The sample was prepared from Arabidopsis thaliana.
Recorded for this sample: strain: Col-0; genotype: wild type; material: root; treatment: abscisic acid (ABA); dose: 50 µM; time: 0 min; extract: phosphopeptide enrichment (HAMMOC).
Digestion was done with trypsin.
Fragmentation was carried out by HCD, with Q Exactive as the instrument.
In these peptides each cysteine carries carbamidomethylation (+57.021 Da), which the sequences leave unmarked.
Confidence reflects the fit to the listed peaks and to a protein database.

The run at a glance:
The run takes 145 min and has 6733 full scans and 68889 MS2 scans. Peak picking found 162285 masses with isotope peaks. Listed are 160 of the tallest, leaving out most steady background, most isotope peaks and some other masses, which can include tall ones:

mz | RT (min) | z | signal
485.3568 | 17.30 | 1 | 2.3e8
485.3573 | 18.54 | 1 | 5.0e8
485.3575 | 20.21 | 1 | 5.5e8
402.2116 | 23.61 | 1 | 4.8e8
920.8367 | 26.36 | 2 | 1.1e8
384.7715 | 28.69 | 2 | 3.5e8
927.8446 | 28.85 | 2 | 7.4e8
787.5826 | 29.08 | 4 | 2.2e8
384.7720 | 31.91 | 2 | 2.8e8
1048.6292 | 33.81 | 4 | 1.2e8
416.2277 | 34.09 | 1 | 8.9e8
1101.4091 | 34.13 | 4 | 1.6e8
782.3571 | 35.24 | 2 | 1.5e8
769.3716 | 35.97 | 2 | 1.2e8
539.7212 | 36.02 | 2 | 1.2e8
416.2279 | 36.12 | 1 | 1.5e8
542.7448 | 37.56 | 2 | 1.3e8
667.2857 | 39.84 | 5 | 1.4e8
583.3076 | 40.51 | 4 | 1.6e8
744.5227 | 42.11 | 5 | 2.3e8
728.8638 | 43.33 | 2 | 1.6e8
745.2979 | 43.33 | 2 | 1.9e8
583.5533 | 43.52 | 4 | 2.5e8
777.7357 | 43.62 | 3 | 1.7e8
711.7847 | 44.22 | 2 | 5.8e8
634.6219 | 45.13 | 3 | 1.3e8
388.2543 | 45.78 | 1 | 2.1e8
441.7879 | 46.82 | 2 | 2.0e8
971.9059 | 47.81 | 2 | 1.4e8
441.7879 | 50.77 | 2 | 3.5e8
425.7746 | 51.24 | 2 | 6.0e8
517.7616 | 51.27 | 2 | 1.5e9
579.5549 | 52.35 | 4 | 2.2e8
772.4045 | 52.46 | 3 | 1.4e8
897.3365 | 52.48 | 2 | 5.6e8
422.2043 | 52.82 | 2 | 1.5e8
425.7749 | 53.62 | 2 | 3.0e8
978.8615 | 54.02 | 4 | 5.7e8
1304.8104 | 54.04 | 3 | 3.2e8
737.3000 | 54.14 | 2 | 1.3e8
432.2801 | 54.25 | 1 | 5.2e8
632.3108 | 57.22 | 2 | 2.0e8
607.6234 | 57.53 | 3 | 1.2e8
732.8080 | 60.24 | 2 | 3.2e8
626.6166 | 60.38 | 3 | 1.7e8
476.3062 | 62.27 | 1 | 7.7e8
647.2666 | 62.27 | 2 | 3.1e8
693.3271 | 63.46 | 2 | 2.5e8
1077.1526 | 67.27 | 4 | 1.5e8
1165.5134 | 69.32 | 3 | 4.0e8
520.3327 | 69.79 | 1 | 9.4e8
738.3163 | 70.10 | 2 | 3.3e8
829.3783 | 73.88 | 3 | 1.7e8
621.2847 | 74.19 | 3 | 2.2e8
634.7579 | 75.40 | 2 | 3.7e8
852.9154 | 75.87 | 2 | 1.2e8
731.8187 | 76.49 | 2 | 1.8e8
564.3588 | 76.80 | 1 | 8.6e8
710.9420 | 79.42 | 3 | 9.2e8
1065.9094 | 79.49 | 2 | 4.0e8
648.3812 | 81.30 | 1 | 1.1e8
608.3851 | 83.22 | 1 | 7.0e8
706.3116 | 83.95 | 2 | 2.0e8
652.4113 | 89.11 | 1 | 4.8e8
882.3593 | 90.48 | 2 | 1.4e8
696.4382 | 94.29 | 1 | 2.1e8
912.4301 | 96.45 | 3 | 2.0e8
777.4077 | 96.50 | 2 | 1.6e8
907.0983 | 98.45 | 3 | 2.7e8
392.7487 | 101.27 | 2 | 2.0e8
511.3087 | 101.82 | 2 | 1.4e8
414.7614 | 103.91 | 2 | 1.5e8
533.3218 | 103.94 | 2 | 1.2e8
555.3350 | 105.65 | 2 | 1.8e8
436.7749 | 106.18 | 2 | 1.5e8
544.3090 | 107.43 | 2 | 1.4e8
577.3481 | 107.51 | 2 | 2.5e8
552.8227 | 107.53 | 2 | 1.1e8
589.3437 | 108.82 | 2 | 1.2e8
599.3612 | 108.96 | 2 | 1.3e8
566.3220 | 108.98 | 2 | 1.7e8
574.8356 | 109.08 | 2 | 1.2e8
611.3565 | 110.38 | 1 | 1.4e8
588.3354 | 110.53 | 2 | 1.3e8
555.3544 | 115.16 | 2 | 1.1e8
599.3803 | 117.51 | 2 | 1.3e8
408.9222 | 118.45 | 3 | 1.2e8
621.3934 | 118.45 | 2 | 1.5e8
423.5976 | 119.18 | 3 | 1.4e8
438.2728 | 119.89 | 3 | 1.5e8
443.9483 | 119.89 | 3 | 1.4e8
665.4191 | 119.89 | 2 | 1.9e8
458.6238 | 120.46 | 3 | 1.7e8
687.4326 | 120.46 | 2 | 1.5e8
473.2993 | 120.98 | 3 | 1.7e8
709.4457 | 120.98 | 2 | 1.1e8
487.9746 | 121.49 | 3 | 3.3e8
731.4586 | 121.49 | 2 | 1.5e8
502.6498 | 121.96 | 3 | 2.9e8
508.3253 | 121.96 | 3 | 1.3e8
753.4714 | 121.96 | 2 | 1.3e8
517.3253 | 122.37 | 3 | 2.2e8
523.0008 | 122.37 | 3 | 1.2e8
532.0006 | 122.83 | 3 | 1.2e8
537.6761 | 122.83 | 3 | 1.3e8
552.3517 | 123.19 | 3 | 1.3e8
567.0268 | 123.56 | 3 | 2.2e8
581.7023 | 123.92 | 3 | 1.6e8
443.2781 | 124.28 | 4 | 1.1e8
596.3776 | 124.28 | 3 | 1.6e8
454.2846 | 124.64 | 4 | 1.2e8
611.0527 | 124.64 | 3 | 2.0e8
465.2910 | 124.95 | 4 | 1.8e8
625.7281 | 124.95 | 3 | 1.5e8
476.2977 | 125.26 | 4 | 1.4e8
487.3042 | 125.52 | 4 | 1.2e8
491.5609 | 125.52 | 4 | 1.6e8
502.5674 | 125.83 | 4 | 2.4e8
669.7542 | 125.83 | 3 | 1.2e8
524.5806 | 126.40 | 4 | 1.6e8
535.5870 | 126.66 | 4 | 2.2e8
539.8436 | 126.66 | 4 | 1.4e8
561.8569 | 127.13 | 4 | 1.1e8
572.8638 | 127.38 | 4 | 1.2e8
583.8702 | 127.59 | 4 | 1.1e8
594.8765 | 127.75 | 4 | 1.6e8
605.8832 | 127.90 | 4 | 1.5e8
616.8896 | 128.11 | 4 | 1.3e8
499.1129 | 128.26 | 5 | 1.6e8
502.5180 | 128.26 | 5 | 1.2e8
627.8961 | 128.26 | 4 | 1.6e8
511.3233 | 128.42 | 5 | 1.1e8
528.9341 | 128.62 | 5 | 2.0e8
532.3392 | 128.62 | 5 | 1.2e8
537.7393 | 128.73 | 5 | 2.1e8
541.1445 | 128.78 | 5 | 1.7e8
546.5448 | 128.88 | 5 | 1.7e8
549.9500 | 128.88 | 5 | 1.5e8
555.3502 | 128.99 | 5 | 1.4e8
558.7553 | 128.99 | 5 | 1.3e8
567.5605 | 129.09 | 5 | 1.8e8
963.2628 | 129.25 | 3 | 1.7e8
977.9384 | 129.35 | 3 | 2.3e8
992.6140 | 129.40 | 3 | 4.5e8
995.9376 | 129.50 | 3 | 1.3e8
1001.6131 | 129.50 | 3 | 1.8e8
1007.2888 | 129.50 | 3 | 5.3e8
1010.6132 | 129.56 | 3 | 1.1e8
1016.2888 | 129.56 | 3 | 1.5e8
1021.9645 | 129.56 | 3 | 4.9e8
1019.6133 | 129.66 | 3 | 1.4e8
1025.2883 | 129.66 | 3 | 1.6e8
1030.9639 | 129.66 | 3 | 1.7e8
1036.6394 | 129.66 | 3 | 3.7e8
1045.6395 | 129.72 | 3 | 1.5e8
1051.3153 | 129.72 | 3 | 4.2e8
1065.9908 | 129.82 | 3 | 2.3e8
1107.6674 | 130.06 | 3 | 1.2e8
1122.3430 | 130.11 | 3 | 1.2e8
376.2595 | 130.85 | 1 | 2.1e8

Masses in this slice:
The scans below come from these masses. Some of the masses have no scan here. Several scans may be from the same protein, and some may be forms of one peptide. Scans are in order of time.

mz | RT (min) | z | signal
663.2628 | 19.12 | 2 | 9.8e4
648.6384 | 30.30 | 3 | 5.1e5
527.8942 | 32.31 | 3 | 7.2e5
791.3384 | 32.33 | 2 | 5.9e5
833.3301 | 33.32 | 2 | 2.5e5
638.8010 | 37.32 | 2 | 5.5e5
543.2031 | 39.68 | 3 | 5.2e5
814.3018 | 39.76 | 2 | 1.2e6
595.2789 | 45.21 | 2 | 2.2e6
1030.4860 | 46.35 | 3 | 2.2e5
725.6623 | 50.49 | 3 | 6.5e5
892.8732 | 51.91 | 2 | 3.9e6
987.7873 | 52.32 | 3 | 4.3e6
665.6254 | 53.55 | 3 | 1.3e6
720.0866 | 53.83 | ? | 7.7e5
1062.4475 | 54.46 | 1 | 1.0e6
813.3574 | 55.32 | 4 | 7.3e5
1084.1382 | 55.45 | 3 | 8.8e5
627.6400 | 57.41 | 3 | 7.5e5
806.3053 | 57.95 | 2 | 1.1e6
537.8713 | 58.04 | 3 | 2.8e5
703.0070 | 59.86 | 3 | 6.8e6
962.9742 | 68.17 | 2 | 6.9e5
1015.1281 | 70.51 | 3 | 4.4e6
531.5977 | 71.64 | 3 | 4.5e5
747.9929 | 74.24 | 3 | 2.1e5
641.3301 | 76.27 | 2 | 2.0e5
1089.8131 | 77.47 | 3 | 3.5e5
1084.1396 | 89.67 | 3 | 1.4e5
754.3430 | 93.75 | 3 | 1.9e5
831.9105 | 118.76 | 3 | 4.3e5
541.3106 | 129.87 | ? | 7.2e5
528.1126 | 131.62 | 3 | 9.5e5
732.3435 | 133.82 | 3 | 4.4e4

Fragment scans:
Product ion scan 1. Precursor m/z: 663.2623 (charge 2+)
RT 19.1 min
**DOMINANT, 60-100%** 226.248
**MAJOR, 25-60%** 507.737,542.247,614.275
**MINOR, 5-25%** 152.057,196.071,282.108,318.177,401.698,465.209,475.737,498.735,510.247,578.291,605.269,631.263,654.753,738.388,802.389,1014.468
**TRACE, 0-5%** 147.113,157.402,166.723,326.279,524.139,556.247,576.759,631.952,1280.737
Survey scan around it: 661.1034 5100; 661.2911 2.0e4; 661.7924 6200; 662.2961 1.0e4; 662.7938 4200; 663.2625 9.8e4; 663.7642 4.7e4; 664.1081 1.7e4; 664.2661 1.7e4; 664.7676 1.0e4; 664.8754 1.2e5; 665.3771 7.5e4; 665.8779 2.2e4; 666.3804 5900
What each peak is: {"y1 +K": 147.11, "y3 +GN": 318.18, "y4 +M[+15.9949]": 465.21, "y5 +L": 578.29, "y7 +SH": 802.39, "y7(2+)": 401.70, "y9 +PD": 1014.47, "y9(2+)": 507.74, "b5": 524.14, "y7-64": 738.39, "y9-64(2+)": 475.74, "y9-18(2+)": 498.74, "y10-98(2+)": 542.25, "prec-98(2+)": 614.28, "prec-64(2+)": 631.26, "prec-17(2+)": 654.75}
Call: GSS[+79.9663]PDSHLM[+15.9949]GNK 98%

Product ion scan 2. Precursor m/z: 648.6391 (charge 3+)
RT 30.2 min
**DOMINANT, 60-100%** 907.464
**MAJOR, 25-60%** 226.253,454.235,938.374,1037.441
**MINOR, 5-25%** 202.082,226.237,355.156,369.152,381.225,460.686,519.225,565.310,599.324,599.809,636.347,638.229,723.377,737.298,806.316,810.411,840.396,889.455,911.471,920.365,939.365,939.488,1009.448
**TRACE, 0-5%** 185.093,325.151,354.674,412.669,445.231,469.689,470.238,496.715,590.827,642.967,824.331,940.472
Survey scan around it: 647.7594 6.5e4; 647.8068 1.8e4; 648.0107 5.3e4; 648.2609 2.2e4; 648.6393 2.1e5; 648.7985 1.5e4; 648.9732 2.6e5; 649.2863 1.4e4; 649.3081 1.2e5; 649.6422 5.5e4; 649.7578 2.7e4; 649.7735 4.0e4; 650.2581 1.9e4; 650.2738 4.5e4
What each peak is: {"y3 +PHK": 381.23, "y5 +PS": 565.31, "y6 +A": 636.35, "y7 +S": 723.38, "y8 +S": 810.41, "y9 +P": 907.46, "y9(2+)": 454.24, "b5": 638.23, "b6 +V": 737.30, "b6(2+)": 369.15, "b7 +S": 824.33, "b7(2+)": 412.67, "b8 +N": 938.37, "b8(2+)": 469.69, "b9 +V": 1037.44, "b9(2+)": 519.23, "y9-18": 889.46, "y9-18(2+)": 445.23, "b7-18": 806.32, "b8-98": 840.40, "b8-18": 920.37, "b8-18(2+)": 460.69, "b9-98(2+)": 470.24, "a9": 1009.45, "prec-17(3+)": 642.97, "int(PS)": 185.09, "int(SN)": 202.08}
Call: RAQS[+79.9663]DVSNVPSSAPSPHK 99%

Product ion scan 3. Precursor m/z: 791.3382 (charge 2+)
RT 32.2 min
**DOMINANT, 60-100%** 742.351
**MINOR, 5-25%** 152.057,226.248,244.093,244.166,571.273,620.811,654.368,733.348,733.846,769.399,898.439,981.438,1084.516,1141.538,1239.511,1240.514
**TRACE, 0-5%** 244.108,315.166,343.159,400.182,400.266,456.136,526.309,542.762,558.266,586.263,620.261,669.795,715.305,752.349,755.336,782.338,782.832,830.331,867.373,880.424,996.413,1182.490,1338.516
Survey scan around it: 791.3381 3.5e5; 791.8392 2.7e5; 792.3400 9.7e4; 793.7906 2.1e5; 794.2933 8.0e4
What each peak is: {"y2 +PK": 244.17, "y3 +R": 400.27, "y6 +QGS[+79.9663]": 752.35, "y7 +D": 867.37, "y8 +E": 996.41, "y9 +W": 1182.49, "y10 +G": 1239.51, "y10(2+)": 620.26, "y11(2+) +V": 669.80, "b3 +GGE": 244.09, "b4 +V": 343.16, "b5 +G": 400.18, "b6 +W": 586.26, "b7 +E": 715.31, "b8 +D": 830.33, "b12": 1338.52, "y5-98": 526.31, "y6-98": 654.37, "y7-98": 769.40, "y8-98": 898.44, "y9-98": 1084.52, "y9-98(2+)": 542.76, "y10-98": 1141.54, "y10-98(2+)": 571.27, "y11-98(2+)": 620.81, "a4": 315.17, "a6": 558.27, "prec-98(2+)": 742.35, "prec-18(2+)": 782.34, "prec-17(2+)": 782.83, "int(GW)": 244.11, "y10+i": 1240.51}
Call: GGEVGWEDQGS[+79.9663]RPK 99%

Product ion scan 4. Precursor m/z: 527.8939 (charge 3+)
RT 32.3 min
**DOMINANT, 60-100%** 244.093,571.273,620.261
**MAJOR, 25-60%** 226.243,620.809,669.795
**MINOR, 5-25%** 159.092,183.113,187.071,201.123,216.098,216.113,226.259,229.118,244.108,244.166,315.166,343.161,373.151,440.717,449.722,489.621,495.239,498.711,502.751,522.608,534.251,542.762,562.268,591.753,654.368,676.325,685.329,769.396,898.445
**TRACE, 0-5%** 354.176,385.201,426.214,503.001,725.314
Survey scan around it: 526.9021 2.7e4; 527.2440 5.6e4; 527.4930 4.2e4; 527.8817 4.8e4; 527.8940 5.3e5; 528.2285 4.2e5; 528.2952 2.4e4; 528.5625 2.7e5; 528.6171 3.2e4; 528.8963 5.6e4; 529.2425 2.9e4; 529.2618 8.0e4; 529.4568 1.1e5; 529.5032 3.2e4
Same neutral mass as scan 3, at another charge and at about the same time. Recurring here: scan 3's b3, b4, y2, y10(2+) and y11(2+).
What each peak is: {"y2 +PK": 244.17, "y8(2+)": 498.71, "y9(2+) +W": 591.75, "y10(2+) +G": 620.26, "y11(2+) +V": 669.80, "b3 +GGE": 244.09, "b4 +V": 343.16, "y6-98": 654.37, "y7-98": 769.40, "y7-98(2+)": 385.20, "y8-98": 898.45, "y8-98(2+)": 449.72, "y9-98(2+)": 542.76, "y10-98(2+)": 571.27, "y11-98(2+)": 620.81, "y12-98(2+)": 685.33, "y12-18(2+)": 725.31, "a3": 216.10, "a4": 315.17, "prec-98(3+)": 495.24, "int(GE)": 187.07, "int(EV-28)": 201.12, "int(GW-28)": 216.11, "int(EV)": 229.12, "int(GW)": 244.11, "int(GWE)": 373.15, "imm. W": 159.09}
Call: GGEVGWEDQGS[+79.9663]RPK 99%

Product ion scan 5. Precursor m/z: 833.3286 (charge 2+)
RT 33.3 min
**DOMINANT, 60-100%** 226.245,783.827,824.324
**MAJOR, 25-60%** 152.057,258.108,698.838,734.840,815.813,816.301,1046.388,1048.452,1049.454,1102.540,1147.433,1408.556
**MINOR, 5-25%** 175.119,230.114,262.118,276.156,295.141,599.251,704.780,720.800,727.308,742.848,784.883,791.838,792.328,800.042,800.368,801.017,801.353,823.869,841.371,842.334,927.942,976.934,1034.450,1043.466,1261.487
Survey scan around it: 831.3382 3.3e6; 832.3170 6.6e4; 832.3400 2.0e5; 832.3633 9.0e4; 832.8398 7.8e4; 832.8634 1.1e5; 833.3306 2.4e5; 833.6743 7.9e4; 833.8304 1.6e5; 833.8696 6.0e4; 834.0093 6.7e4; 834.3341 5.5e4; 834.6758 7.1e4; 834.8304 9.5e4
What each peak is: {"y2 +EK": 276.16, "y4 +CY": 599.25, "y5 +Q": 727.31, "y6 +D": 842.33, "y8 +GM[+15.9949]": 1046.39, "y9 +T": 1147.43, "y10 +N": 1261.49, "y11 +F": 1408.56, "y11(2+)": 704.78, "b2 +QE": 258.11, "b7": 824.32, "a2": 230.11}
Call: QEFNTGM[+15.9949]DQCYEK 99%

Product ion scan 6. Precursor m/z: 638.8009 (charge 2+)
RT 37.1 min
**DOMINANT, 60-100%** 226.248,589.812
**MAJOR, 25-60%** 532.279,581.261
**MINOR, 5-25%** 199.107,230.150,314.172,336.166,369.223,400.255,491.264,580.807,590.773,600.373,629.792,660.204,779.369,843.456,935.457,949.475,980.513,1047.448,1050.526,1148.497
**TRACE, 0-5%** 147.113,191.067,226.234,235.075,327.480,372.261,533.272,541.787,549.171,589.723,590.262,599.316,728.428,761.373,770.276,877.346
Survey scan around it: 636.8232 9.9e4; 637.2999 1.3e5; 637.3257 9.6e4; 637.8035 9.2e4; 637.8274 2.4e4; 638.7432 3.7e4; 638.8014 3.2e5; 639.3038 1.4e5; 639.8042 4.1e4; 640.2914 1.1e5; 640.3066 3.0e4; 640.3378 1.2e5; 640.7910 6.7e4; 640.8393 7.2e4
What each peak is: {"y4": 549.17, "y7 +SIQ": 877.35, "y9 +GL": 1047.45, "y10 +T": 1148.50, "b2 +KT": 230.15, "b4 +GL": 400.26, "b6 +SI": 600.37, "b7 +Q": 728.43, "b8 +D": 843.46, "b9 +H": 980.51, "b10(2+) +T[+79.9663]": 581.26, "y2-98": 199.11, "y3-98": 336.17, "y5-17": 660.20, "y7-98": 779.37, "y9-98": 949.48, "y10-98": 1050.53, "b10-98(2+)": 532.28, "a4": 372.26, "prec-98(2+)": 589.81, "prec-18(2+)": 629.79}
Call: KTGLSIQDHT[+79.9663]P 99%

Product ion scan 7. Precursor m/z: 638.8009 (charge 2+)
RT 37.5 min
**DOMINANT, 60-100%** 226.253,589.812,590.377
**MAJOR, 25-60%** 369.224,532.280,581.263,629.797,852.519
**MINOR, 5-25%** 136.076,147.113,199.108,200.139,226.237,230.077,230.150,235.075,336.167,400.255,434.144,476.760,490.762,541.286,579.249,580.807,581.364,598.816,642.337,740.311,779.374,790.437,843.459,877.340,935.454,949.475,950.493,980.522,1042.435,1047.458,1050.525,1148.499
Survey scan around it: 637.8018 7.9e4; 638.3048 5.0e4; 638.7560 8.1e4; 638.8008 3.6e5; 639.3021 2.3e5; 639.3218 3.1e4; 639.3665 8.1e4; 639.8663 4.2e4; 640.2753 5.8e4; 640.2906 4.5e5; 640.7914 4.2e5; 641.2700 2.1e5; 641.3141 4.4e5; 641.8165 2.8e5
Same precursor as scan 6 and at about the same time. Shared peaks include that scan's b2, b4, b8, b9, b10(2+), y7, y9 and y10.
What each peak is: {"y3 +HT[+79.9663]P": 434.14, "y7": 877.34, "y9 +GL": 1047.46, "y10 +T": 1148.50, "b2 +KT": 230.15, "b4 +GL": 400.26, "b8": 843.46, "b9 +H": 980.52, "b9(2+)": 490.76, "b10(2+) +T[+79.9663]": 581.26, "y2-98": 199.11, "y3-98": 336.17, "y5-98": 579.25, "y7-98": 779.37, "y9-98": 949.48, "y10-98": 1050.53, "b10-98(2+)": 532.28, "prec-98(2+)": 589.81, "prec-18(2+)": 629.80}
Call: KTGLSIQDHT[+79.9663]P 99%

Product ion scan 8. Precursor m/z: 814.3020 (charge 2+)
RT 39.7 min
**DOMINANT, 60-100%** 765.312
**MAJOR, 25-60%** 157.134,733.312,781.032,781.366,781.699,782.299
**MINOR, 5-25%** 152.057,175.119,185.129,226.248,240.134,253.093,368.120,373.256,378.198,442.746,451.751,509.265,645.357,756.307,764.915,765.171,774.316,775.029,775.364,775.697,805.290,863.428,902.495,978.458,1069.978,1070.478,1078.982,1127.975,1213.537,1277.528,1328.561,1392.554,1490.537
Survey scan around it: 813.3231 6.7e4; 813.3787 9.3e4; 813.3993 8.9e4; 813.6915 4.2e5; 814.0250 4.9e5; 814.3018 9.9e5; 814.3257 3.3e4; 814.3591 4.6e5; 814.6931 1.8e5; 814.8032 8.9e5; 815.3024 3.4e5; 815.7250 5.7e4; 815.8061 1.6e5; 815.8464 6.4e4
What each peak is: {"y1 +R": 175.12, "y3 +VV": 373.26, "y7": 863.43, "y8 +D": 978.46, "y12": 1490.54, "b2 +HD": 253.09, "b3 +D": 368.12, "b6 +S[+79.9663]DD": 765.17, "y11-98": 1277.53, "y12-98": 1392.55, "prec-98(2+)": 765.31, "prec-64(2+)": 782.30, "prec-18(2+)": 805.29}
Call: HDDS[+79.9663]DDEVM[+15.9949]DVVR 99%

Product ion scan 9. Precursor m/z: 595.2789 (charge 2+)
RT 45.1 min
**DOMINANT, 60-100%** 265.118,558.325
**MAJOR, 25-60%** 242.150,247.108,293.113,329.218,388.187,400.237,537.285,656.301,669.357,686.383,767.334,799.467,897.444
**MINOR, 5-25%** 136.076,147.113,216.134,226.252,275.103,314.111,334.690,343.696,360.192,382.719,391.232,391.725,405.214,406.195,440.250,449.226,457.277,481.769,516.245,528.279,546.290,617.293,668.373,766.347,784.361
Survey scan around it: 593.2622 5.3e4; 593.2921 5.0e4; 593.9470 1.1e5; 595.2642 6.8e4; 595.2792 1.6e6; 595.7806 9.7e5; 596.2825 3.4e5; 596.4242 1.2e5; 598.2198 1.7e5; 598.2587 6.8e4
What each peak is: {"y1 +K": 147.11, "y2 +S[+79.9663]": 314.11, "y5 +TQI": 656.30, "y6 +Q": 784.36, "y7 +L": 897.44, "y7(2+)": 449.23, "b2 +EY": 293.11, "b3 +L": 406.20, "y2-98": 216.13, "y3-98": 329.22, "y4-98": 457.28, "y5-98": 558.33, "y6-98": 686.38, "y6-18": 766.35, "y6-17": 767.33, "y6-98(2+)": 343.70, "y7-98": 799.47, "y7-98(2+)": 400.24, "y8-98(2+)": 481.77, "b2-18": 275.10, "b3-18": 388.19, "b4-18": 516.25, "b5-18": 617.29, "a2": 265.12, "prec-98(2+)": 546.29, "int(LQ)": 242.15, "int(YLQ)": 405.21, "imm. Y": 136.08}
Call: EYLQTQIS[+79.9663]K 99%

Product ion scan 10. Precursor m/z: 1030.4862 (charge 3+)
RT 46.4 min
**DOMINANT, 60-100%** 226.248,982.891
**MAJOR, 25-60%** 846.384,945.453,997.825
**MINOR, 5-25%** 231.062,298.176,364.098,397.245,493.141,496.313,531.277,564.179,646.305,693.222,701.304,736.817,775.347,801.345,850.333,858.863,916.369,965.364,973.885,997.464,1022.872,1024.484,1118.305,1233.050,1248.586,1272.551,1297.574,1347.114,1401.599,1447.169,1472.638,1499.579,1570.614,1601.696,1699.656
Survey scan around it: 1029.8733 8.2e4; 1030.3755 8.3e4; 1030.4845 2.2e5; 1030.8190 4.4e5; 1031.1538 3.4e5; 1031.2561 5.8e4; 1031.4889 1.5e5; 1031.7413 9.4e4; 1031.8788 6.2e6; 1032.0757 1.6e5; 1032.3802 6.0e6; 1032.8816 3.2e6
What each peak is: {"y23(2+)": 1233.05, "y24(2+) +E": 1297.57, "y25(2+) +V": 1347.11, "y27(2+) +TV": 1447.17, "y28(3+) +P": 997.46, "b3 +VPT": 298.18, "b4 +V": 397.25, "b5 +V": 496.31, "y24-98(2+)": 1248.59, "prec-98(3+)": 997.83, "prec-18(3+)": 1024.48}
Call: VPTVVESSSSSTVEASNSAEKT[+79.9663]EPTTEKK 10% or VPTVVESSSSSTVEASNSAEKTEPT[+79.9663]TEKK 10% or VPTVVESSSSSTVEASNSAEKTEPTT[+79.9663]EKK 10% or VPTVVESSSSSTVEASNS[+79.9663]AEKTEPTTEKK 5% or none of these 65%
Too few site-determining ions to place the modification firmly.

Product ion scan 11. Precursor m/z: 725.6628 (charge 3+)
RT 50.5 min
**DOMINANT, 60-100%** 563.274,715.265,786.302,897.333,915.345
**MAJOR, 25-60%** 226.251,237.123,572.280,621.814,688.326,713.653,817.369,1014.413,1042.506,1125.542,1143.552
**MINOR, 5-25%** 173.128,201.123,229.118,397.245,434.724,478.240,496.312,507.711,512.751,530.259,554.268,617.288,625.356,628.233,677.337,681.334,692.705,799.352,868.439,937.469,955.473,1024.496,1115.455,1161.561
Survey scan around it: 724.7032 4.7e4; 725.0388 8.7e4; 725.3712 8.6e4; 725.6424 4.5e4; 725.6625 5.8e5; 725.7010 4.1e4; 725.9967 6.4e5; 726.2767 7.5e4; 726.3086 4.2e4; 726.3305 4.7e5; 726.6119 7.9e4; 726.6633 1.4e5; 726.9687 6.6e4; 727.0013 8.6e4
What each peak is: {"y5": 628.23, "y6 +S": 715.27, "y7 +A": 786.30, "y8 +E": 915.35, "y9 +V": 1014.41, "y9(2+)": 507.71, "y10 +T": 1115.46, "b4": 397.25, "b5 +V": 496.31, "b6 +E": 625.36, "b12": 1161.56, "y5-98": 530.26, "y6-98": 617.29, "y7-98": 688.33, "y8-98": 817.37, "y8-18": 897.33, "b9-18": 868.44, "b10-18": 955.47, "b11-18": 1042.51, "b12-18": 1143.55, "int(TV-28)": 173.13, "int(TV)": 201.12, "int(VE)": 229.12}
Call: VPTVVESSSSSTVEASNS[+79.9663]AEK 90%

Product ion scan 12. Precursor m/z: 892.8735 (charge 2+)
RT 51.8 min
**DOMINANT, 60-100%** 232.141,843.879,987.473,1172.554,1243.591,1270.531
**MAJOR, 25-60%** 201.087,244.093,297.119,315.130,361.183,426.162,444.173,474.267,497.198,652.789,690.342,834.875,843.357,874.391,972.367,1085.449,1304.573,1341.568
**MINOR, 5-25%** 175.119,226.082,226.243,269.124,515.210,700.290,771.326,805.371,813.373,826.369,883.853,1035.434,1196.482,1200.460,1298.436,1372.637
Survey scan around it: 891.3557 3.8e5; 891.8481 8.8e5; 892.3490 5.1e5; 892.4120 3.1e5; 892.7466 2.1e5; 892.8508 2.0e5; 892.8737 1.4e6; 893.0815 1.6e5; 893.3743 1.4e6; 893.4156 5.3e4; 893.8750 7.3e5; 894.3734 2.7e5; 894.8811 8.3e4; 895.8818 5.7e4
What each peak is: {"y1 +R": 175.12, "y2 +G": 232.14, "y3 +E": 361.18, "y4 +L": 474.27, "y6 +SE": 690.34, "y7 +D": 805.37, "y8 +S[+79.9663]": 972.37, "y9 +L": 1085.45, "y11 +GQ": 1270.53, "y12 +A": 1341.57, "y14(2+) +AE": 771.33, "b2 +EN": 244.09, "b3 +A": 315.13, "b4 +E": 444.17, "b5 +A": 515.21, "b7 +GQ": 700.29, "b8 +L": 813.37, "y8-98": 874.39, "y9-98": 987.47, "y10-17": 1196.48, "y11-98": 1172.55, "y12-98": 1243.59, "y13-98": 1372.64, "b2-18": 226.08, "b3-18": 297.12, "b4-18": 426.16, "b5-18": 497.20, "prec-98(2+)": 843.88, "int(AE)": 201.09}
Call: ENAEAGQLS[+79.9663]DSELEGR 98%

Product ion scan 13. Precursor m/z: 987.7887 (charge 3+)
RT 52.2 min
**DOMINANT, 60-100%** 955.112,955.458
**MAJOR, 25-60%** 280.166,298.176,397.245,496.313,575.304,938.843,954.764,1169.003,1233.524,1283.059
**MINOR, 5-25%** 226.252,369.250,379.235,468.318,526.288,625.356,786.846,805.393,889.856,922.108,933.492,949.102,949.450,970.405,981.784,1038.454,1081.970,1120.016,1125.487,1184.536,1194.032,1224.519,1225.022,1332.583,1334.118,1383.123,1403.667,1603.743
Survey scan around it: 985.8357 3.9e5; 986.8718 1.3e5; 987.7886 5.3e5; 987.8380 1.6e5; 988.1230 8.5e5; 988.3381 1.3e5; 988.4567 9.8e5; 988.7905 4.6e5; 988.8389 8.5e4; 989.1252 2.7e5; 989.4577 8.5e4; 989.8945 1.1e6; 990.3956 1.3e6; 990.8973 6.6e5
Relative to scan 11, this peptide measures about 786.38 Da heavier. The peaks in common include that scan's b4, b5 and b6.
What each peak is: {"y5": 575.30, "y7 +TE": 805.39, "y8 +K": 933.49, "y14(2+)": 786.85, "y19(2+)": 1038.45, "y20(2+) +S": 1081.97, "y21(2+) +S": 1125.49, "y22(2+) +S": 1169.00, "y23(2+) +E": 1233.52, "y24(2+) +V": 1283.06, "y25(2+) +V": 1332.58, "y26(2+) +T": 1383.12, "y27(3+) +P": 954.76, "b3 +VPT": 298.18, "b4 +V": 397.25, "b5 +V": 496.31, "b6 +E": 625.36, "b23(2+)": 1194.03, "y13-98": 1403.67, "y15-98": 1603.74, "y22-98(2+)": 1120.02, "y23-98(2+)": 1184.54, "y23-18(2+)": 1224.52, "y23-17(2+)": 1225.02, "y26-98(2+)": 1334.12, "b3-18": 280.17, "b4-18": 379.24, "a4": 369.25, "a5": 468.32, "prec-18(3+)": 981.78, "int(PTVVE)": 526.29}
Call: VPTVVESSSSSTVEASNS[+79.9663]AEKTEPTTEK 55% or VPTVVESSSSSTVEAS[+79.9663]NSAEKTEPTTEK 35%
Too few site-determining ions to place the modification firmly.

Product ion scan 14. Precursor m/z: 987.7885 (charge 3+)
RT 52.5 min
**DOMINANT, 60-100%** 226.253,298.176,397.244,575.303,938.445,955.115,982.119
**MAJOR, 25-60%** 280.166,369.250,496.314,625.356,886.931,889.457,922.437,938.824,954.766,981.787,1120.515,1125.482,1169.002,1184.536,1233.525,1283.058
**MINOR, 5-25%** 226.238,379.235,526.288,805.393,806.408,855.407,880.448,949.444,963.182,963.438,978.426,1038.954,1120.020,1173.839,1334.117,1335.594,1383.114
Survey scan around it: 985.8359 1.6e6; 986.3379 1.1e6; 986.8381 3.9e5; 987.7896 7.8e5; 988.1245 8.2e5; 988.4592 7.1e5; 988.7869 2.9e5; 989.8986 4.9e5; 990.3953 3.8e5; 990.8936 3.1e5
What each peak is: {"y5": 575.30, "y7 +TE": 805.39, "y21(2+)": 1125.48, "y22(2+) +S": 1169.00, "y23(2+) +E": 1233.53, "y24(2+) +V": 1283.06, "y26(2+) +TV": 1383.11, "y27(3+) +P": 954.77, "b3 +VPT": 298.18, "b4 +V": 397.24, "b5 +V": 496.31, "b6 +E": 625.36, "y22-98(2+)": 1120.02, "y23-98(2+)": 1184.54, "y26-98(2+)": 1334.12, "b3-18": 280.17, "b4-18": 379.24, "a4": 369.25, "prec-18(3+)": 981.79, "prec-17(3+)": 982.12, "int(PTVVE)": 526.29, "y22-98(2+)+i": 1120.52}
Call: VPTVVESSSSSTVEASNS[+79.9663]AEKTEPTTEK 25% or VPTVVESSSSSTVEAS[+79.9663]NSAEKTEPTTEK 25% or VPTVVESSSSS[+79.9663]TVEASNSAEKTEPTTEK 10% or VPTVVESSS[+79.9663]SSTVEASNSAEKTEPTTEK 10% or none of these 30%
Too few site-determining ions to place the modification firmly.

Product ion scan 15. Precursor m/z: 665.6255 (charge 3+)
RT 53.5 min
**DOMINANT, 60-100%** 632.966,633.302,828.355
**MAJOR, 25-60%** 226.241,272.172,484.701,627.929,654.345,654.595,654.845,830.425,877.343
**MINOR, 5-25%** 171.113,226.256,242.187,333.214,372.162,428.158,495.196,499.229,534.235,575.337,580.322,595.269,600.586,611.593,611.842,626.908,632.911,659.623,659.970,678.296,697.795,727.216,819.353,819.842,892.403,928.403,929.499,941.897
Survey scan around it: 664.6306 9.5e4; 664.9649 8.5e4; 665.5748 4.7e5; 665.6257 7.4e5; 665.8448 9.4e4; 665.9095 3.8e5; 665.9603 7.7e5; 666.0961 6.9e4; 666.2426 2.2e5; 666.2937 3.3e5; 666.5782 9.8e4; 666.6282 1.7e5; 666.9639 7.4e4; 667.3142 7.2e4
What each peak is: {"y3 +SVK": 333.21, "y5 +IE": 575.34, "y8 +AS[+79.9663]D": 928.40, "y12(2+)": 697.80, "y15(2+) +DED": 877.34, "y16(3+) +K": 627.93, "b2 +IK": 242.19, "b8(2+)": 484.70, "b9(2+) +V": 534.24, "y8-98": 830.43, "y9-98": 929.50, "y15-98(2+)": 828.36, "y16-98(2+)": 892.40, "prec-98(3+)": 632.97, "prec-18(3+)": 659.62, "int(VA)": 171.11, "prec-98(3+)+i": 633.30}
Call: IKDEDDHDVAS[+79.9663]DIESVK 98%

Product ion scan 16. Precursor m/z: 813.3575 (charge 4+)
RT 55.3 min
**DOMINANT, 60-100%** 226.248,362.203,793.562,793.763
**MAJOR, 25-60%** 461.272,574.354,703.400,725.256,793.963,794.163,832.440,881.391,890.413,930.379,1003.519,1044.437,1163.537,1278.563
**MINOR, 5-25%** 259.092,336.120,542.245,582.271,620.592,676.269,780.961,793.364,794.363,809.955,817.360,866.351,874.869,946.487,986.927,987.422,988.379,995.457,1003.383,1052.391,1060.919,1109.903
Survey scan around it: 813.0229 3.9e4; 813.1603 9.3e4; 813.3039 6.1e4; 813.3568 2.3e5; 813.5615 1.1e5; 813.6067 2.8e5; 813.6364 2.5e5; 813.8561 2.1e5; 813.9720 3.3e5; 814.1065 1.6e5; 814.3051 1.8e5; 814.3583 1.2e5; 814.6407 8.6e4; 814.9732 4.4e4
What each peak is: {"y3 +SQK": 362.20, "y4 +V": 461.27, "y5 +L": 574.35, "y6 +E": 703.40, "y7 +E": 832.44, "y8 +N": 946.49, "y10 +CG": 1163.54, "y10(2+)": 582.27, "y11 +D": 1278.56, "b15(2+)": 866.35, "b16(2+) +Q": 930.38, "b16(3+)": 620.59, "b17(2+) +L": 986.93, "b18(2+) +D": 1044.44, "b15-98(2+)": 817.36, "b16-98(2+)": 881.39, "b18-98(2+)": 995.46, "int(EE)": 259.09, "b17(2+)+i": 987.42}
Call: SEGQTLS[+79.9663]PHREEGENQLDCGNEELVSQK 70% or SEGQT[+79.9663]LSPHREEGENQLDCGNEELVSQK 10% or S[+79.9663]EGQTLSPHREEGENQLDCGNEELVSQK 5%
Too few site-determining ions to place the modification firmly.

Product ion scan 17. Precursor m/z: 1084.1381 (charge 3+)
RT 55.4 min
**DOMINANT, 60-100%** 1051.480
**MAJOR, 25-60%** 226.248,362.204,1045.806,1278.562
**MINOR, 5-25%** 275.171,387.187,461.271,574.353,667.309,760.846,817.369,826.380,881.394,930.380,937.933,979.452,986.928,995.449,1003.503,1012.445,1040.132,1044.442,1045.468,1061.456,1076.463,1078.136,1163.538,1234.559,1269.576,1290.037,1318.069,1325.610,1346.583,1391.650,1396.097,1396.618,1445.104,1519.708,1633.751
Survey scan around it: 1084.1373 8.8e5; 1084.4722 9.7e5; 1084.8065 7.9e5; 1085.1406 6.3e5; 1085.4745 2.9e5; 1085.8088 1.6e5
What each peak is: {"y2 +QK": 275.17, "y3 +S": 362.20, "y4 +V": 461.27, "y5 +L": 574.35, "y9": 1003.50, "y10 +C": 1163.54, "y11 +D": 1278.56, "y12 +L": 1391.65, "y13 +Q": 1519.71, "y14 +N": 1633.75, "y14(2+)": 817.37, "y21(2+)": 1234.56, "y22(2+) +S[+79.9663]": 1318.07, "b16(2+)": 930.38, "b17(2+) +L": 986.93, "b18(2+) +D": 1044.44, "b25(2+)": 1445.10, "y23-98(2+)": 1325.61, "b12-98(2+)": 667.31, "b16-98(2+)": 881.39, "b17-98(2+)": 937.93, "b18-98(2+)": 995.45, "b23-98(2+)": 1290.04, "b24-98(2+)": 1346.58, "b25-98(2+)": 1396.10, "prec-98(3+)": 1051.48, "prec-18(3+)": 1078.14}
Call: SEGQTLS[+79.9663]PHREEGENQLDCGNEELVSQK 98%

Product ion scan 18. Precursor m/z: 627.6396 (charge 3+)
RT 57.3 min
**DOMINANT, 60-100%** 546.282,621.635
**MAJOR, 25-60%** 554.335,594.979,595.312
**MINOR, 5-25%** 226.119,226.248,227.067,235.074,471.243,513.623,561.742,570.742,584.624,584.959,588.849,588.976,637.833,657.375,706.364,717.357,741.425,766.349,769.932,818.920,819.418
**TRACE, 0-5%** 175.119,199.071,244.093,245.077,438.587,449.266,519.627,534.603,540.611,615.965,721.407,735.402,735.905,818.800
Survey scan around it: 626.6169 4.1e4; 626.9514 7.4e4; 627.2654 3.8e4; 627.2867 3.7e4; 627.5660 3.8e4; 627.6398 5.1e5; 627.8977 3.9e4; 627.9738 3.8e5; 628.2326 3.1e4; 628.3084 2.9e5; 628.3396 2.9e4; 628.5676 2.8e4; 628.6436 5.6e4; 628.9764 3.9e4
What each peak is: {"y1 +R": 175.12, "y7": 741.43, "y8(2+) +R": 449.27, "y10(2+) +PL": 554.34, "y11(2+) +S[+79.9663]": 637.83, "y12(2+) +H": 706.36, "y14(2+) +PQ": 818.92, "y14(3+)": 546.28, "y15(3+) +D": 584.62, "b2 +ED": 245.08, "b9(2+)": 570.74, "y11-98(2+)": 588.85, "y12-98(2+)": 657.38, "y13-98(2+)": 721.41, "y14-98(2+)": 769.93, "b2-18": 227.07, "b9-18(2+)": 561.74, "prec-98(3+)": 594.98, "prec-18(3+)": 621.64, "int(PQ)": 226.12, "y15(3+)+i": 584.96, "prec-98(3+)+i": 595.31, "y14(2+)+i": 819.42}
Call: EDPQHS[+79.9663]PLRPGEIGLR 99%

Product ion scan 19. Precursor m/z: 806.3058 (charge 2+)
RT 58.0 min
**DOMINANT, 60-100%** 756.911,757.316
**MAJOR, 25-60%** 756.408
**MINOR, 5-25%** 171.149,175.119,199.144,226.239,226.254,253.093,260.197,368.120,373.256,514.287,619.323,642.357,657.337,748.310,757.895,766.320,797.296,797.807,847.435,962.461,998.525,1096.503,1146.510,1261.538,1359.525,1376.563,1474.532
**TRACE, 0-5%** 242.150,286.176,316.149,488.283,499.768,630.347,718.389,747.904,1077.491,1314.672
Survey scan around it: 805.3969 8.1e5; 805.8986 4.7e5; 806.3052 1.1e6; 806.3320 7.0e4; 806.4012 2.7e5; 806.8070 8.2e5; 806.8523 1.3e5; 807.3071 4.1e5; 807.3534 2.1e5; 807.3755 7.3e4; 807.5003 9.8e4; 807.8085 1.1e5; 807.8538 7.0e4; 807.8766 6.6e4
Relative to scan 8, the neutral mass is about 15.99 Da lighter. The peaks in common include that scan's b2, b3, y1 and y3. Moved by the same mass: scan 8's y7 to 847.44, y8 to 962.46, y12 to 1474.53.
What each peak is: {"y1 +R": 175.12, "y3 +VV": 373.26, "y4 +D": 488.28, "y5 +M": 619.32, "y6 +V": 718.39, "y7 +E": 847.44, "y8 +D": 962.46, "y9 +D": 1077.49, "y11 +DS[+79.9663]": 1359.53, "y12 +D": 1474.53, "b2 +HD": 253.09, "b3 +D": 368.12, "y10-98": 1146.51, "y11-98": 1261.54, "y12-98": 1376.56, "prec-98(2+)": 757.32, "prec-18(2+)": 797.30, "int(VV-28)": 171.15, "int(VV)": 199.14}
Call: HDDS[+79.9663]DDEVMDVVR 99%

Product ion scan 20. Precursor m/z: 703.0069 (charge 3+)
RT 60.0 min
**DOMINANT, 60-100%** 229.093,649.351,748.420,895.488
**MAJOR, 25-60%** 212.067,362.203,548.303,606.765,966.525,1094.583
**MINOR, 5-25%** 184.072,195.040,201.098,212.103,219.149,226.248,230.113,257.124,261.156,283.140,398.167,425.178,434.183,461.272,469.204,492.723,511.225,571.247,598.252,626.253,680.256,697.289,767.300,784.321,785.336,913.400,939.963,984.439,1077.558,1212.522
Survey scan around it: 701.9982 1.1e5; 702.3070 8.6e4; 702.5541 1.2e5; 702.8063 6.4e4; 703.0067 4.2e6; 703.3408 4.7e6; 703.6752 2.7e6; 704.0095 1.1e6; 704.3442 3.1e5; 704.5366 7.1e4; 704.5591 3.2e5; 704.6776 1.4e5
What each peak is: {"y2 +NK": 261.16, "y3 +T": 362.20, "y4 +V": 461.27, "y5 +S": 548.30, "y6 +T": 649.35, "y7 +V": 748.42, "y8 +F": 895.49, "y9 +A": 966.53, "y10 +Q": 1094.58, "y18(2+)": 939.96, "b2 +NN": 229.09, "b5 +PNA": 511.23, "b6 +D": 626.25, "b7 +A": 697.29, "b8 +S": 784.32, "b12": 1212.52, "y10-17": 1077.56, "b2-17": 212.07, "b8-17": 767.30, "a2": 201.10, "int(NP)": 212.10, "int(TQ)": 230.11, "int(QQ)": 257.12, "int(PNA)": 283.14, "int(PNAD)": 398.17, "int(PNADA)": 469.20}
Call: NNPNADASTQQAFVTSVTNK 99%

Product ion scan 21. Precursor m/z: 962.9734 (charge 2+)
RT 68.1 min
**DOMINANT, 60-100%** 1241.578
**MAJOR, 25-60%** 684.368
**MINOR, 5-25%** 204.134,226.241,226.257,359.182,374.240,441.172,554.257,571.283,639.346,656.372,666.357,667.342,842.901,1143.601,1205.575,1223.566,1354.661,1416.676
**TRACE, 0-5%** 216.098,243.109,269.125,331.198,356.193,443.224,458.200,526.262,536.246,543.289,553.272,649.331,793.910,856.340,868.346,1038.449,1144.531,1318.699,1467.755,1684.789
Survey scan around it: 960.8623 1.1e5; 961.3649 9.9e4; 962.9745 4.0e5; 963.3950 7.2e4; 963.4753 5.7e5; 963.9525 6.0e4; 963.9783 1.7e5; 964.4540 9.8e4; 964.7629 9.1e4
What each peak is: nothing assigned
Call: no reliable match

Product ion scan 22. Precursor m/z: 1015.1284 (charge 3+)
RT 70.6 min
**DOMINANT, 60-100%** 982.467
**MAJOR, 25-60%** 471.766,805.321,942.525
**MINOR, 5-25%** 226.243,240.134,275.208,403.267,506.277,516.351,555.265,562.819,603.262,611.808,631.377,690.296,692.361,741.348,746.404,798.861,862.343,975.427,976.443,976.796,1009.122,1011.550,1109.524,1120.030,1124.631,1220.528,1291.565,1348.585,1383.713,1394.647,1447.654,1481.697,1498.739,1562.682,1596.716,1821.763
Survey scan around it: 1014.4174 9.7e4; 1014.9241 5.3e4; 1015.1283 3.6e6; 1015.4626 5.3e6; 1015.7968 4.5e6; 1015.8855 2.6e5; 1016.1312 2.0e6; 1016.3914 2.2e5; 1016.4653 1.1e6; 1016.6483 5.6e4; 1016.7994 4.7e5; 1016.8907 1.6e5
What each peak is: {"y2 +KK": 275.21, "y3 +Q": 403.27, "y4 +I": 516.35, "y5 +D": 631.38, "y6 +D": 746.40, "y8 +PV": 942.53, "y8(2+)": 471.77, "y9 +S[+79.9663]": 1109.52, "y9(2+)": 555.27, "y10(2+) +I": 611.81, "y12 +GD": 1394.65, "y13 +S": 1481.70, "y13(2+)": 741.35, "y14 +D": 1596.72, "y14(2+)": 798.86, "y22(2+)": 1120.03, "b5": 603.26, "b6 +S": 690.30, "y9-98": 1011.55, "y9-98(2+)": 506.28, "y10-98": 1124.63, "y10-98(2+)": 562.82, "y13-98": 1383.71, "y13-98(2+)": 692.36, "y14-98": 1498.74, "b2-18": 240.13, "prec-17(3+)": 1009.12}
Call: KEETDSNGIGSTAGVDSGDIS[+79.9663]PVDDIQKK via the M+1 peak 90%

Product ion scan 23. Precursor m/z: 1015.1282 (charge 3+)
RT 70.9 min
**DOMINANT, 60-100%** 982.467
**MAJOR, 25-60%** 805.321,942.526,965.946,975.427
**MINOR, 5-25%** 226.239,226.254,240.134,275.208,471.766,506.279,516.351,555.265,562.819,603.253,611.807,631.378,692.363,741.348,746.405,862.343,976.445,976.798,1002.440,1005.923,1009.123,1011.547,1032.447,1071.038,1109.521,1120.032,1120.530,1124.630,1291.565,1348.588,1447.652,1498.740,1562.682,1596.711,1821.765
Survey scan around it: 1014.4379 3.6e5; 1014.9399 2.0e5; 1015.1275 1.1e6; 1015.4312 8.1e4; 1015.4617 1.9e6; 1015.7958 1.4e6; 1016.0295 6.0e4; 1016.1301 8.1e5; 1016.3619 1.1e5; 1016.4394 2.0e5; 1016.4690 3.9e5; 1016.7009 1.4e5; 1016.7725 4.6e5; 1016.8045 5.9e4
What each peak is: {"y2 +KK": 275.21, "y4 +IQ": 516.35, "y5 +D": 631.38, "y6 +D": 746.41, "y8 +PV": 942.53, "y8(2+)": 471.77, "y9 +S[+79.9663]": 1109.52, "y9(2+)": 555.27, "y10(2+) +I": 611.81, "y13(2+) +SGD": 741.35, "y14 +D": 1596.71, "y22(2+)": 1120.03, "y9-98": 1011.55, "y9-98(2+)": 506.28, "y10-98": 1124.63, "y10-98(2+)": 562.82, "y13-98(2+)": 692.36, "y14-98": 1498.74, "y22-98(2+)": 1071.04, "b2-18": 240.13, "prec-17(3+)": 1009.12, "y22(2+)+i": 1120.53}
Call: KEETDSNGIGSTAGVDSGDIS[+79.9663]PVDDIQKK via the M+1 peak 90%

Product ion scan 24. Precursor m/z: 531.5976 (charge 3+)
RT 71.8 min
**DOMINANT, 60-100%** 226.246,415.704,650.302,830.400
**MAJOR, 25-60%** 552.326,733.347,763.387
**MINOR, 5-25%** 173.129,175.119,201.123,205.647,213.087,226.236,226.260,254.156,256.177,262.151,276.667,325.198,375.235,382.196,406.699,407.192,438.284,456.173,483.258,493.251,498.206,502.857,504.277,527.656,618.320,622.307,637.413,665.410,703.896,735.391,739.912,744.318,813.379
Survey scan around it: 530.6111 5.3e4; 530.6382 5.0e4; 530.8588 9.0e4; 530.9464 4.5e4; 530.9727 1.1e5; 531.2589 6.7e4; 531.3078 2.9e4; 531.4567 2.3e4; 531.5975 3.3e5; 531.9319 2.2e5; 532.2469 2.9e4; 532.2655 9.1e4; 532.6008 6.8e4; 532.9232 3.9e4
What each peak is: {"y1 +R": 175.12, "y2 +S": 262.15, "y3 +I": 375.24, "y4 +E": 504.28, "y5 +N": 618.32, "y6 +D": 733.35, "y7 +P": 830.40, "y7(2+)": 415.70, "b2 +RV": 256.18, "b5 +S[+79.9663]IN": 650.30, "b6 +L": 763.39, "b6(2+)": 382.20, "y7-17": 813.38, "y7-18(2+)": 406.70, "y7-17(2+)": 407.19, "b3-98": 325.20, "b4-98": 438.28, "b5-98": 552.33, "b5-98(2+)": 276.67, "b6-98": 665.41, "a5": 622.31, "a6": 735.39, "int(IS-28)": 173.13, "int(IS)": 201.12, "int(PD)": 213.09, "int(PDNE)": 456.17}
Call: RVS[+79.9663]INLPDNEISR 99%

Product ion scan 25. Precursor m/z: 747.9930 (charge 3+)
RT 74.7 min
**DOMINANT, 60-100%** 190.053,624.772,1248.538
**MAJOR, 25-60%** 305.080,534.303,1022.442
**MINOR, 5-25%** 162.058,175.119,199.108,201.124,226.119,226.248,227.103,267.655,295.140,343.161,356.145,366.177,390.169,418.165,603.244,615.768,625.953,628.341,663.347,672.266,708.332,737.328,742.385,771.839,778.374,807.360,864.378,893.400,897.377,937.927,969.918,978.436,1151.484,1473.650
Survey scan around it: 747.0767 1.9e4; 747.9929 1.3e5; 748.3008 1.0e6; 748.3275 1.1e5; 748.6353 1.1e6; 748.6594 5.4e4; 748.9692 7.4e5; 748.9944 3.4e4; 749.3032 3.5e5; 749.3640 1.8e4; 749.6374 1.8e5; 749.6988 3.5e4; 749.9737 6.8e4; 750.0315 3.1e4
What each peak is: {"y1 +R": 175.12, "y6": 628.34, "y7 +N": 742.39, "y17(2+)": 937.93, "b15-98(2+)": 807.36}
Call: S[+79.9663]SLPPSPCKES[+79.9663]AVNPLADGR 30% or S[+79.9663]SLPPS[+79.9663]PCKESAVNPLADGR 25% or SS[+79.9663]LPPSPCKES[+79.9663]AVNPLADGR 15% or SS[+79.9663]LPPS[+79.9663]PCKESAVNPLADGR 10% or none of these 20%
Too few site-determining ions to place the modification firmly.

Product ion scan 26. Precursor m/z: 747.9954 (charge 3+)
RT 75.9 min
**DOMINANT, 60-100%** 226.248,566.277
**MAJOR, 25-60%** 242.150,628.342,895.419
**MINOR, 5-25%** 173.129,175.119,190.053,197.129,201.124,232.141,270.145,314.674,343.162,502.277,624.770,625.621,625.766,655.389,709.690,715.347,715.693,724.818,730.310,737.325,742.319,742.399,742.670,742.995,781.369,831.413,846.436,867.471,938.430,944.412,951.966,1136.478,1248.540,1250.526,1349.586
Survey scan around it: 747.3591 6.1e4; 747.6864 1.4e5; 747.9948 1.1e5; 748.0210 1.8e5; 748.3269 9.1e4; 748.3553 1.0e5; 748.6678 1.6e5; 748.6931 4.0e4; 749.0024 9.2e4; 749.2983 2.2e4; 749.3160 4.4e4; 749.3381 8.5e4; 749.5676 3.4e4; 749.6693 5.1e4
What each peak is: {"y1 +R": 175.12, "y2 +G": 232.14, "y6": 628.34, "y6(2+)": 314.67, "b3-18": 270.15, "prec-17(3+)": 742.32}
Call: SSLPPS[+79.9663]PCKES[+79.9663]AVNPLADGR 20% or SS[+79.9663]LPPSPCKES[+79.9663]AVNPLADGR 10% or S[+79.9663]SLPPSPCKES[+79.9663]AVNPLADGR 10% or S[+79.9663]SLPPS[+79.9663]PCKESAVNPLADGR 10% or none of these 50%
Too few site-determining ions to place the modification firmly.

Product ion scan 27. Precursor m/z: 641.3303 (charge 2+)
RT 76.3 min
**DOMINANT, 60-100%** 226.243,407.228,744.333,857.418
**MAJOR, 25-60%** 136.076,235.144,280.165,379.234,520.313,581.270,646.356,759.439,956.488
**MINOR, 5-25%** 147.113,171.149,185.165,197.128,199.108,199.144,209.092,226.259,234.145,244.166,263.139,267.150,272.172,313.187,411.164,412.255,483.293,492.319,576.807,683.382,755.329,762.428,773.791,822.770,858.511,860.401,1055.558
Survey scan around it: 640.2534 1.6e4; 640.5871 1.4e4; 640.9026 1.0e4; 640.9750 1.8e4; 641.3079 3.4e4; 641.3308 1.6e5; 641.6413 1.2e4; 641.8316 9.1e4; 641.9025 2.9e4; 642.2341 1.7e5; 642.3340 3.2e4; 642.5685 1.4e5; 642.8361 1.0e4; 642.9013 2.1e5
What each peak is: {"y1 +K": 147.11, "y2 +P": 244.17, "y3 +S[+79.9663]": 411.16, "y5 +AV": 581.27, "y6 +Y": 744.33, "y7 +I": 857.42, "y8 +V": 956.49, "y9 +V": 1055.56, "y10(2+) +P": 576.81, "y3-98": 313.19, "y4-98": 412.26, "y5-98": 483.29, "y6-98": 646.36, "y7-98": 759.44, "y8-98": 858.51, "b2-18": 209.09, "b4-18": 407.23, "b5-18": 520.31, "b6-18": 683.38, "a2": 199.11, "int(VV-28)": 171.15, "int(PV)": 197.13, "int(VV)": 199.14, "imm. Y": 136.08}
Call: EPVVIYAVS[+79.9663]PK 99%

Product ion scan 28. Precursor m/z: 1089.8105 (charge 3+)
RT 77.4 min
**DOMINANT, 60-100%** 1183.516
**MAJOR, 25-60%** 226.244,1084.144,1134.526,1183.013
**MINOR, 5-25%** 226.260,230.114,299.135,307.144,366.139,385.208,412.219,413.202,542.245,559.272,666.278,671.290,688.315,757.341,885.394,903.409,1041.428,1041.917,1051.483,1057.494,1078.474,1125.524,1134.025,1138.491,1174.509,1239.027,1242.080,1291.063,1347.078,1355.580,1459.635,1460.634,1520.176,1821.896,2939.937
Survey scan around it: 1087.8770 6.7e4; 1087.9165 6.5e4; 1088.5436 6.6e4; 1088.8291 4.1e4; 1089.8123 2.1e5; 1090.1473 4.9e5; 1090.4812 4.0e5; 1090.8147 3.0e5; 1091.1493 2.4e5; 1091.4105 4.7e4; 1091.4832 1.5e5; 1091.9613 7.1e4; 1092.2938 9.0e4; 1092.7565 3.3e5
What each peak is: {"y2 +CK": 307.14, "y5 +TEE": 666.28, "y9": 1138.49, "y12 +PSH": 1459.64, "y21(2+)": 1183.01, "b2 +QT": 230.11, "b5 +SLE": 559.27, "b6 +E": 688.32, "b8 +SQ": 903.41, "y21-98(2+)": 1134.03, "y21-17(2+)": 1174.51, "b3-18": 299.14, "b4-18": 412.22, "b4-17": 413.20, "b5-17": 542.25, "b6-17": 671.29, "b7-18": 757.34, "b8-18": 885.39, "prec-17(3+)": 1084.14, "int(PLSS)": 385.21, "y21(2+)+i": 1183.52, "y12+i": 1460.63}
Call: QTSLEESQPPLSSSVAS[+79.9663]PSHCLAQTEECK 65% or QTSLEESQPPLSSS[+79.9663]VASPSHCLAQTEECK 10% or QTSLEESQPPLSS[+79.9663]SVASPSHCLAQTEECK 5% or QTSLEESQPPLS[+79.9663]SSVASPSHCLAQTEECK 5%
Too few site-determining ions to place the modification firmly.

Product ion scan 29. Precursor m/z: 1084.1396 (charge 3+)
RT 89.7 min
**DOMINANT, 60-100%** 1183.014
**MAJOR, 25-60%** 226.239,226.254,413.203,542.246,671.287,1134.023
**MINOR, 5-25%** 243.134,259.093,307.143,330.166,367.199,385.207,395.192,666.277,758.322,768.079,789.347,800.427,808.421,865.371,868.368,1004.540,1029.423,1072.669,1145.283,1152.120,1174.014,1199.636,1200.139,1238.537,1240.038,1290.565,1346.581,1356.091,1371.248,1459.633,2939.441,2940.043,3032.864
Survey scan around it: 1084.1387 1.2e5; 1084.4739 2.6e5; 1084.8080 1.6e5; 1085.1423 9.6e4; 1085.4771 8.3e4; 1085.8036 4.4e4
What each peak is: {"y2 +CK": 307.14, "y5 +TEE": 666.28, "y7 +AQ": 865.37, "y12": 1459.63, "y18(2+)": 1029.42, "y21(2+) +PPL": 1183.01, "y23(2+) +SQ": 1290.57, "b4": 413.20, "b5 +E": 542.25, "b6 +E": 671.29, "b7 +S": 758.32, "y21-98(2+)": 1134.02, "y21-18(2+)": 1174.01, "y22-17(2+)": 1238.54, "b4-18": 395.19, "b8-18": 868.37, "a4": 385.21, "int(LE)": 243.13, "int(EE)": 259.09, "int(SLE)": 330.17}
Call: [-17.0265]-QTSLEESQPPLSSSVAS[+79.9663]PSHCLAQTEECK 65% or [-17.0265]-QTSLEESQPPLSSS[+79.9663]VASPSHCLAQTEECK 10% or [-17.0265]-QTSLEESQPPLS[+79.9663]SSVASPSHCLAQTEECK 5% or [-17.0265]-QTSLEESQPPLSS[+79.9663]SVASPSHCLAQTEECK 5%
Too few site-determining ions to place the modification firmly.

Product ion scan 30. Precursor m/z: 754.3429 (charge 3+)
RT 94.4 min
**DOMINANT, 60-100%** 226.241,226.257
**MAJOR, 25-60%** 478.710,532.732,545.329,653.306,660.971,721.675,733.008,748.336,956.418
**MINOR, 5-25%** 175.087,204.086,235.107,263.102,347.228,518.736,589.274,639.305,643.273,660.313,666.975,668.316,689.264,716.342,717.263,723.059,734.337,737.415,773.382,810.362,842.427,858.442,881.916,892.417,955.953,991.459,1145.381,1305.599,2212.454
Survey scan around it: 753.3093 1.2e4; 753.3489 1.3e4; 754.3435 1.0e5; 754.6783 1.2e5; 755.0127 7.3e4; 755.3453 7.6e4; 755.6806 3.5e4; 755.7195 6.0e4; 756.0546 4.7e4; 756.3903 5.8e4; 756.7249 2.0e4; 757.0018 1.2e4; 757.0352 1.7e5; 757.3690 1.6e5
What each peak is: nothing assigned
Call: not identified

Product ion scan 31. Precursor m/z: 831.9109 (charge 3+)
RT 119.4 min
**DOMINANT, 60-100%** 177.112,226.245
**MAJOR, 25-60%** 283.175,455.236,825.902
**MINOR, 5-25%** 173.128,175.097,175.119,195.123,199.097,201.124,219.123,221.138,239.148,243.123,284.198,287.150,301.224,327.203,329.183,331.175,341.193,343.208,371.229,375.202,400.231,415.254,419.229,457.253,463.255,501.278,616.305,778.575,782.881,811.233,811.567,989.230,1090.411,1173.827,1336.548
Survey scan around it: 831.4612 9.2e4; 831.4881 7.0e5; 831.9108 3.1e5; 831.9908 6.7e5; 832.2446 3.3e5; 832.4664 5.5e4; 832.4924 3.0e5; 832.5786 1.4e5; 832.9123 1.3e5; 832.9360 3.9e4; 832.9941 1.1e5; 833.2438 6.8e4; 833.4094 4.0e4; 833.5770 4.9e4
What each peak is: nothing assigned
Call: none found

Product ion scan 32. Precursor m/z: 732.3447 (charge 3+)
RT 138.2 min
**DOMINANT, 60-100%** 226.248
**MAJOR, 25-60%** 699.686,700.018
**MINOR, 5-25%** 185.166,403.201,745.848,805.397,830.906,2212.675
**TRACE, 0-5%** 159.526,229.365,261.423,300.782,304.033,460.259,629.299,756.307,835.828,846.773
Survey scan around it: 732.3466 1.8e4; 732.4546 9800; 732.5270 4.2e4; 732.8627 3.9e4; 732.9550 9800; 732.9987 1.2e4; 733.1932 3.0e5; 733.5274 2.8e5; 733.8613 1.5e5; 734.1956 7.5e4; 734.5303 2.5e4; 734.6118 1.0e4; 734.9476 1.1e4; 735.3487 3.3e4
What each peak is: nothing assigned
Call: none found

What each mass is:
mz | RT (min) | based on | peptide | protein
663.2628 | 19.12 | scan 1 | GSS[+79.9663]PDSHLM[+15.9949]GNK | TRM15
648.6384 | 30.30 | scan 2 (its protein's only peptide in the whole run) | RAQS[+79.9663]DVSNVPSSAPSPHK | hypothetical protein (A0A654EQY0) (rests on one peptide)
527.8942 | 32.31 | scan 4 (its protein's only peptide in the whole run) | GGEVGWEDQGS[+79.9663]RPK | At1g11050 (rests on one peptide)
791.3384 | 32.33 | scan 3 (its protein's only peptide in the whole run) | GGEVGWEDQGS[+79.9663]RPK | At1g11050 (rests on one peptide)
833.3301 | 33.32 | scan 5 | QEFNTGM[+15.9949]DQCYEK | GLL23
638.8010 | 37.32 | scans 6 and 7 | KTGLSIQDHT[+79.9663]P | hypothetical protein (A0A7G2DS10)
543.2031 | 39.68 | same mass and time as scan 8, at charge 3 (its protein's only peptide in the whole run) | HDDS[+79.9663]DDEVM[+15.9949]DVVR | hypothetical protein (A0A178WDB0) (rests on one peptide)
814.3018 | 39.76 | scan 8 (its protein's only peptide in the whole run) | HDDS[+79.9663]DDEVM[+15.9949]DVVR | hypothetical protein (A0A178WDB0) (rests on one peptide)
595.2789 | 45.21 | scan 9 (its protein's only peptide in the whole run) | EYLQTQIS[+79.9663]K | PLC1 (rests on one peptide)
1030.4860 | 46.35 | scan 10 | VPTVVESSSSSTVEASNSAEKT[+79.9663]EPTTEKK (only a guess) | RH38, if the peptide is right
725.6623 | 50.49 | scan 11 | VPTVVESSSSSTVEASNS[+79.9663]AEK | RH38
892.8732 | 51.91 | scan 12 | ENAEAGQLS[+79.9663]DSELEGR | TRM15
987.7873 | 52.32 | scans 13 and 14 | VPTVVESSSSSTVEASNS[+79.9663]AEKTEPTTEK (site uncertain) | RH38
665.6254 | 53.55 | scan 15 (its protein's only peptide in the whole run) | IKDEDDHDVAS[+79.9663]DIESVK | At4g35335 (rests on one peptide)
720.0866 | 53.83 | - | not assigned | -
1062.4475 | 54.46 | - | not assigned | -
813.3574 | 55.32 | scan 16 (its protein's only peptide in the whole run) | SEGQTLS[+79.9663]PHREEGENQLDCGNEELVSQK (site uncertain) | GTE10 (rests on one peptide)
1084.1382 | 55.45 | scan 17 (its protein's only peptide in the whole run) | SEGQTLS[+79.9663]PHREEGENQLDCGNEELVSQK | GTE10 (rests on one peptide)
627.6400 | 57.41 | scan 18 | EDPQHS[+79.9663]PLRPGEIGLR | Endonuclease/exonuclease/phosphatase domain-containing protein (A0A178VXZ5)
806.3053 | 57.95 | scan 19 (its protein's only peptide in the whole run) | HDDS[+79.9663]DDEVMDVVR | hypothetical protein (A0A178WDB0) (rests on one peptide)
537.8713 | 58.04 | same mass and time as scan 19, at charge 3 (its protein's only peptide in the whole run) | HDDS[+79.9663]DDEVMDVVR | hypothetical protein (A0A178WDB0) (rests on one peptide)
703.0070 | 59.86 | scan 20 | NNPNADASTQQAFVTSVTNK | GLL23
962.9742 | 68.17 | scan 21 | not assigned | -
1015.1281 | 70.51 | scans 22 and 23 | KEETDSNGIGSTAGVDSGDIS[+79.9663]PVDDIQKK via the M+1 peak | MOS11
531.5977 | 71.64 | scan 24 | RVS[+79.9663]INLPDNEISR | Endonuclease/exonuclease/phosphatase domain-containing protein (A0A178VXZ5)
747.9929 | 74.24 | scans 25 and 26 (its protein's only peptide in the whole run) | S[+79.9663]SLPPSPCKES[+79.9663]AVNPLADGR (site uncertain) | PLP9 (rests on one peptide)
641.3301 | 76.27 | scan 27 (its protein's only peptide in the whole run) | EPVVIYAVS[+79.9663]PK | MKS1 (rests on one peptide)
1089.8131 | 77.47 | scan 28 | QTSLEESQPPLSSSVAS[+79.9663]PSHCLAQTEECK (site uncertain) | TRM15
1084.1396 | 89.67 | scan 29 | [-17.0265]-QTSLEESQPPLSSSVAS[+79.9663]PSHCLAQTEECK (site uncertain) | TRM15
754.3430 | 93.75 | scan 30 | not assigned | -
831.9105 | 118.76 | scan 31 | not assigned | -
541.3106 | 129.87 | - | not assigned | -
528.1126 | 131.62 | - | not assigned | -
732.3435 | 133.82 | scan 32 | not assigned | -

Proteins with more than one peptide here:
- Scans 1, 12, 28 and 29: 3 peptides of GPI-anchored adhesin-like protein, putative (DUF3741) (TRM15, A8MQI6). These scans cover residues 104-119, 312-323 and 564-592 of its 835 residues.
- Scans 5 and 20: 2 peptides of Inactive GDSL esterase/lipase-like protein 23 (GLL23, Q8W4H8). These scans cover residues 169-188 and 220-232 of its 386 residues.
- Scans 11 and 13: 2 peptides of DEAD-box ATP-dependent RNA helicase 38 (RH38, Q93ZG7). These scans cover residues 8-35 of its 496 residues. Scans 10 and 14 may belong here too.
- Scans 18 and 24: 2 peptides of Endonuclease/exonuclease/phosphatase domain-containing protein (At2g48030, A0A178VXZ5). These scans cover residues 119-131 and 137-152 of its 438 residues.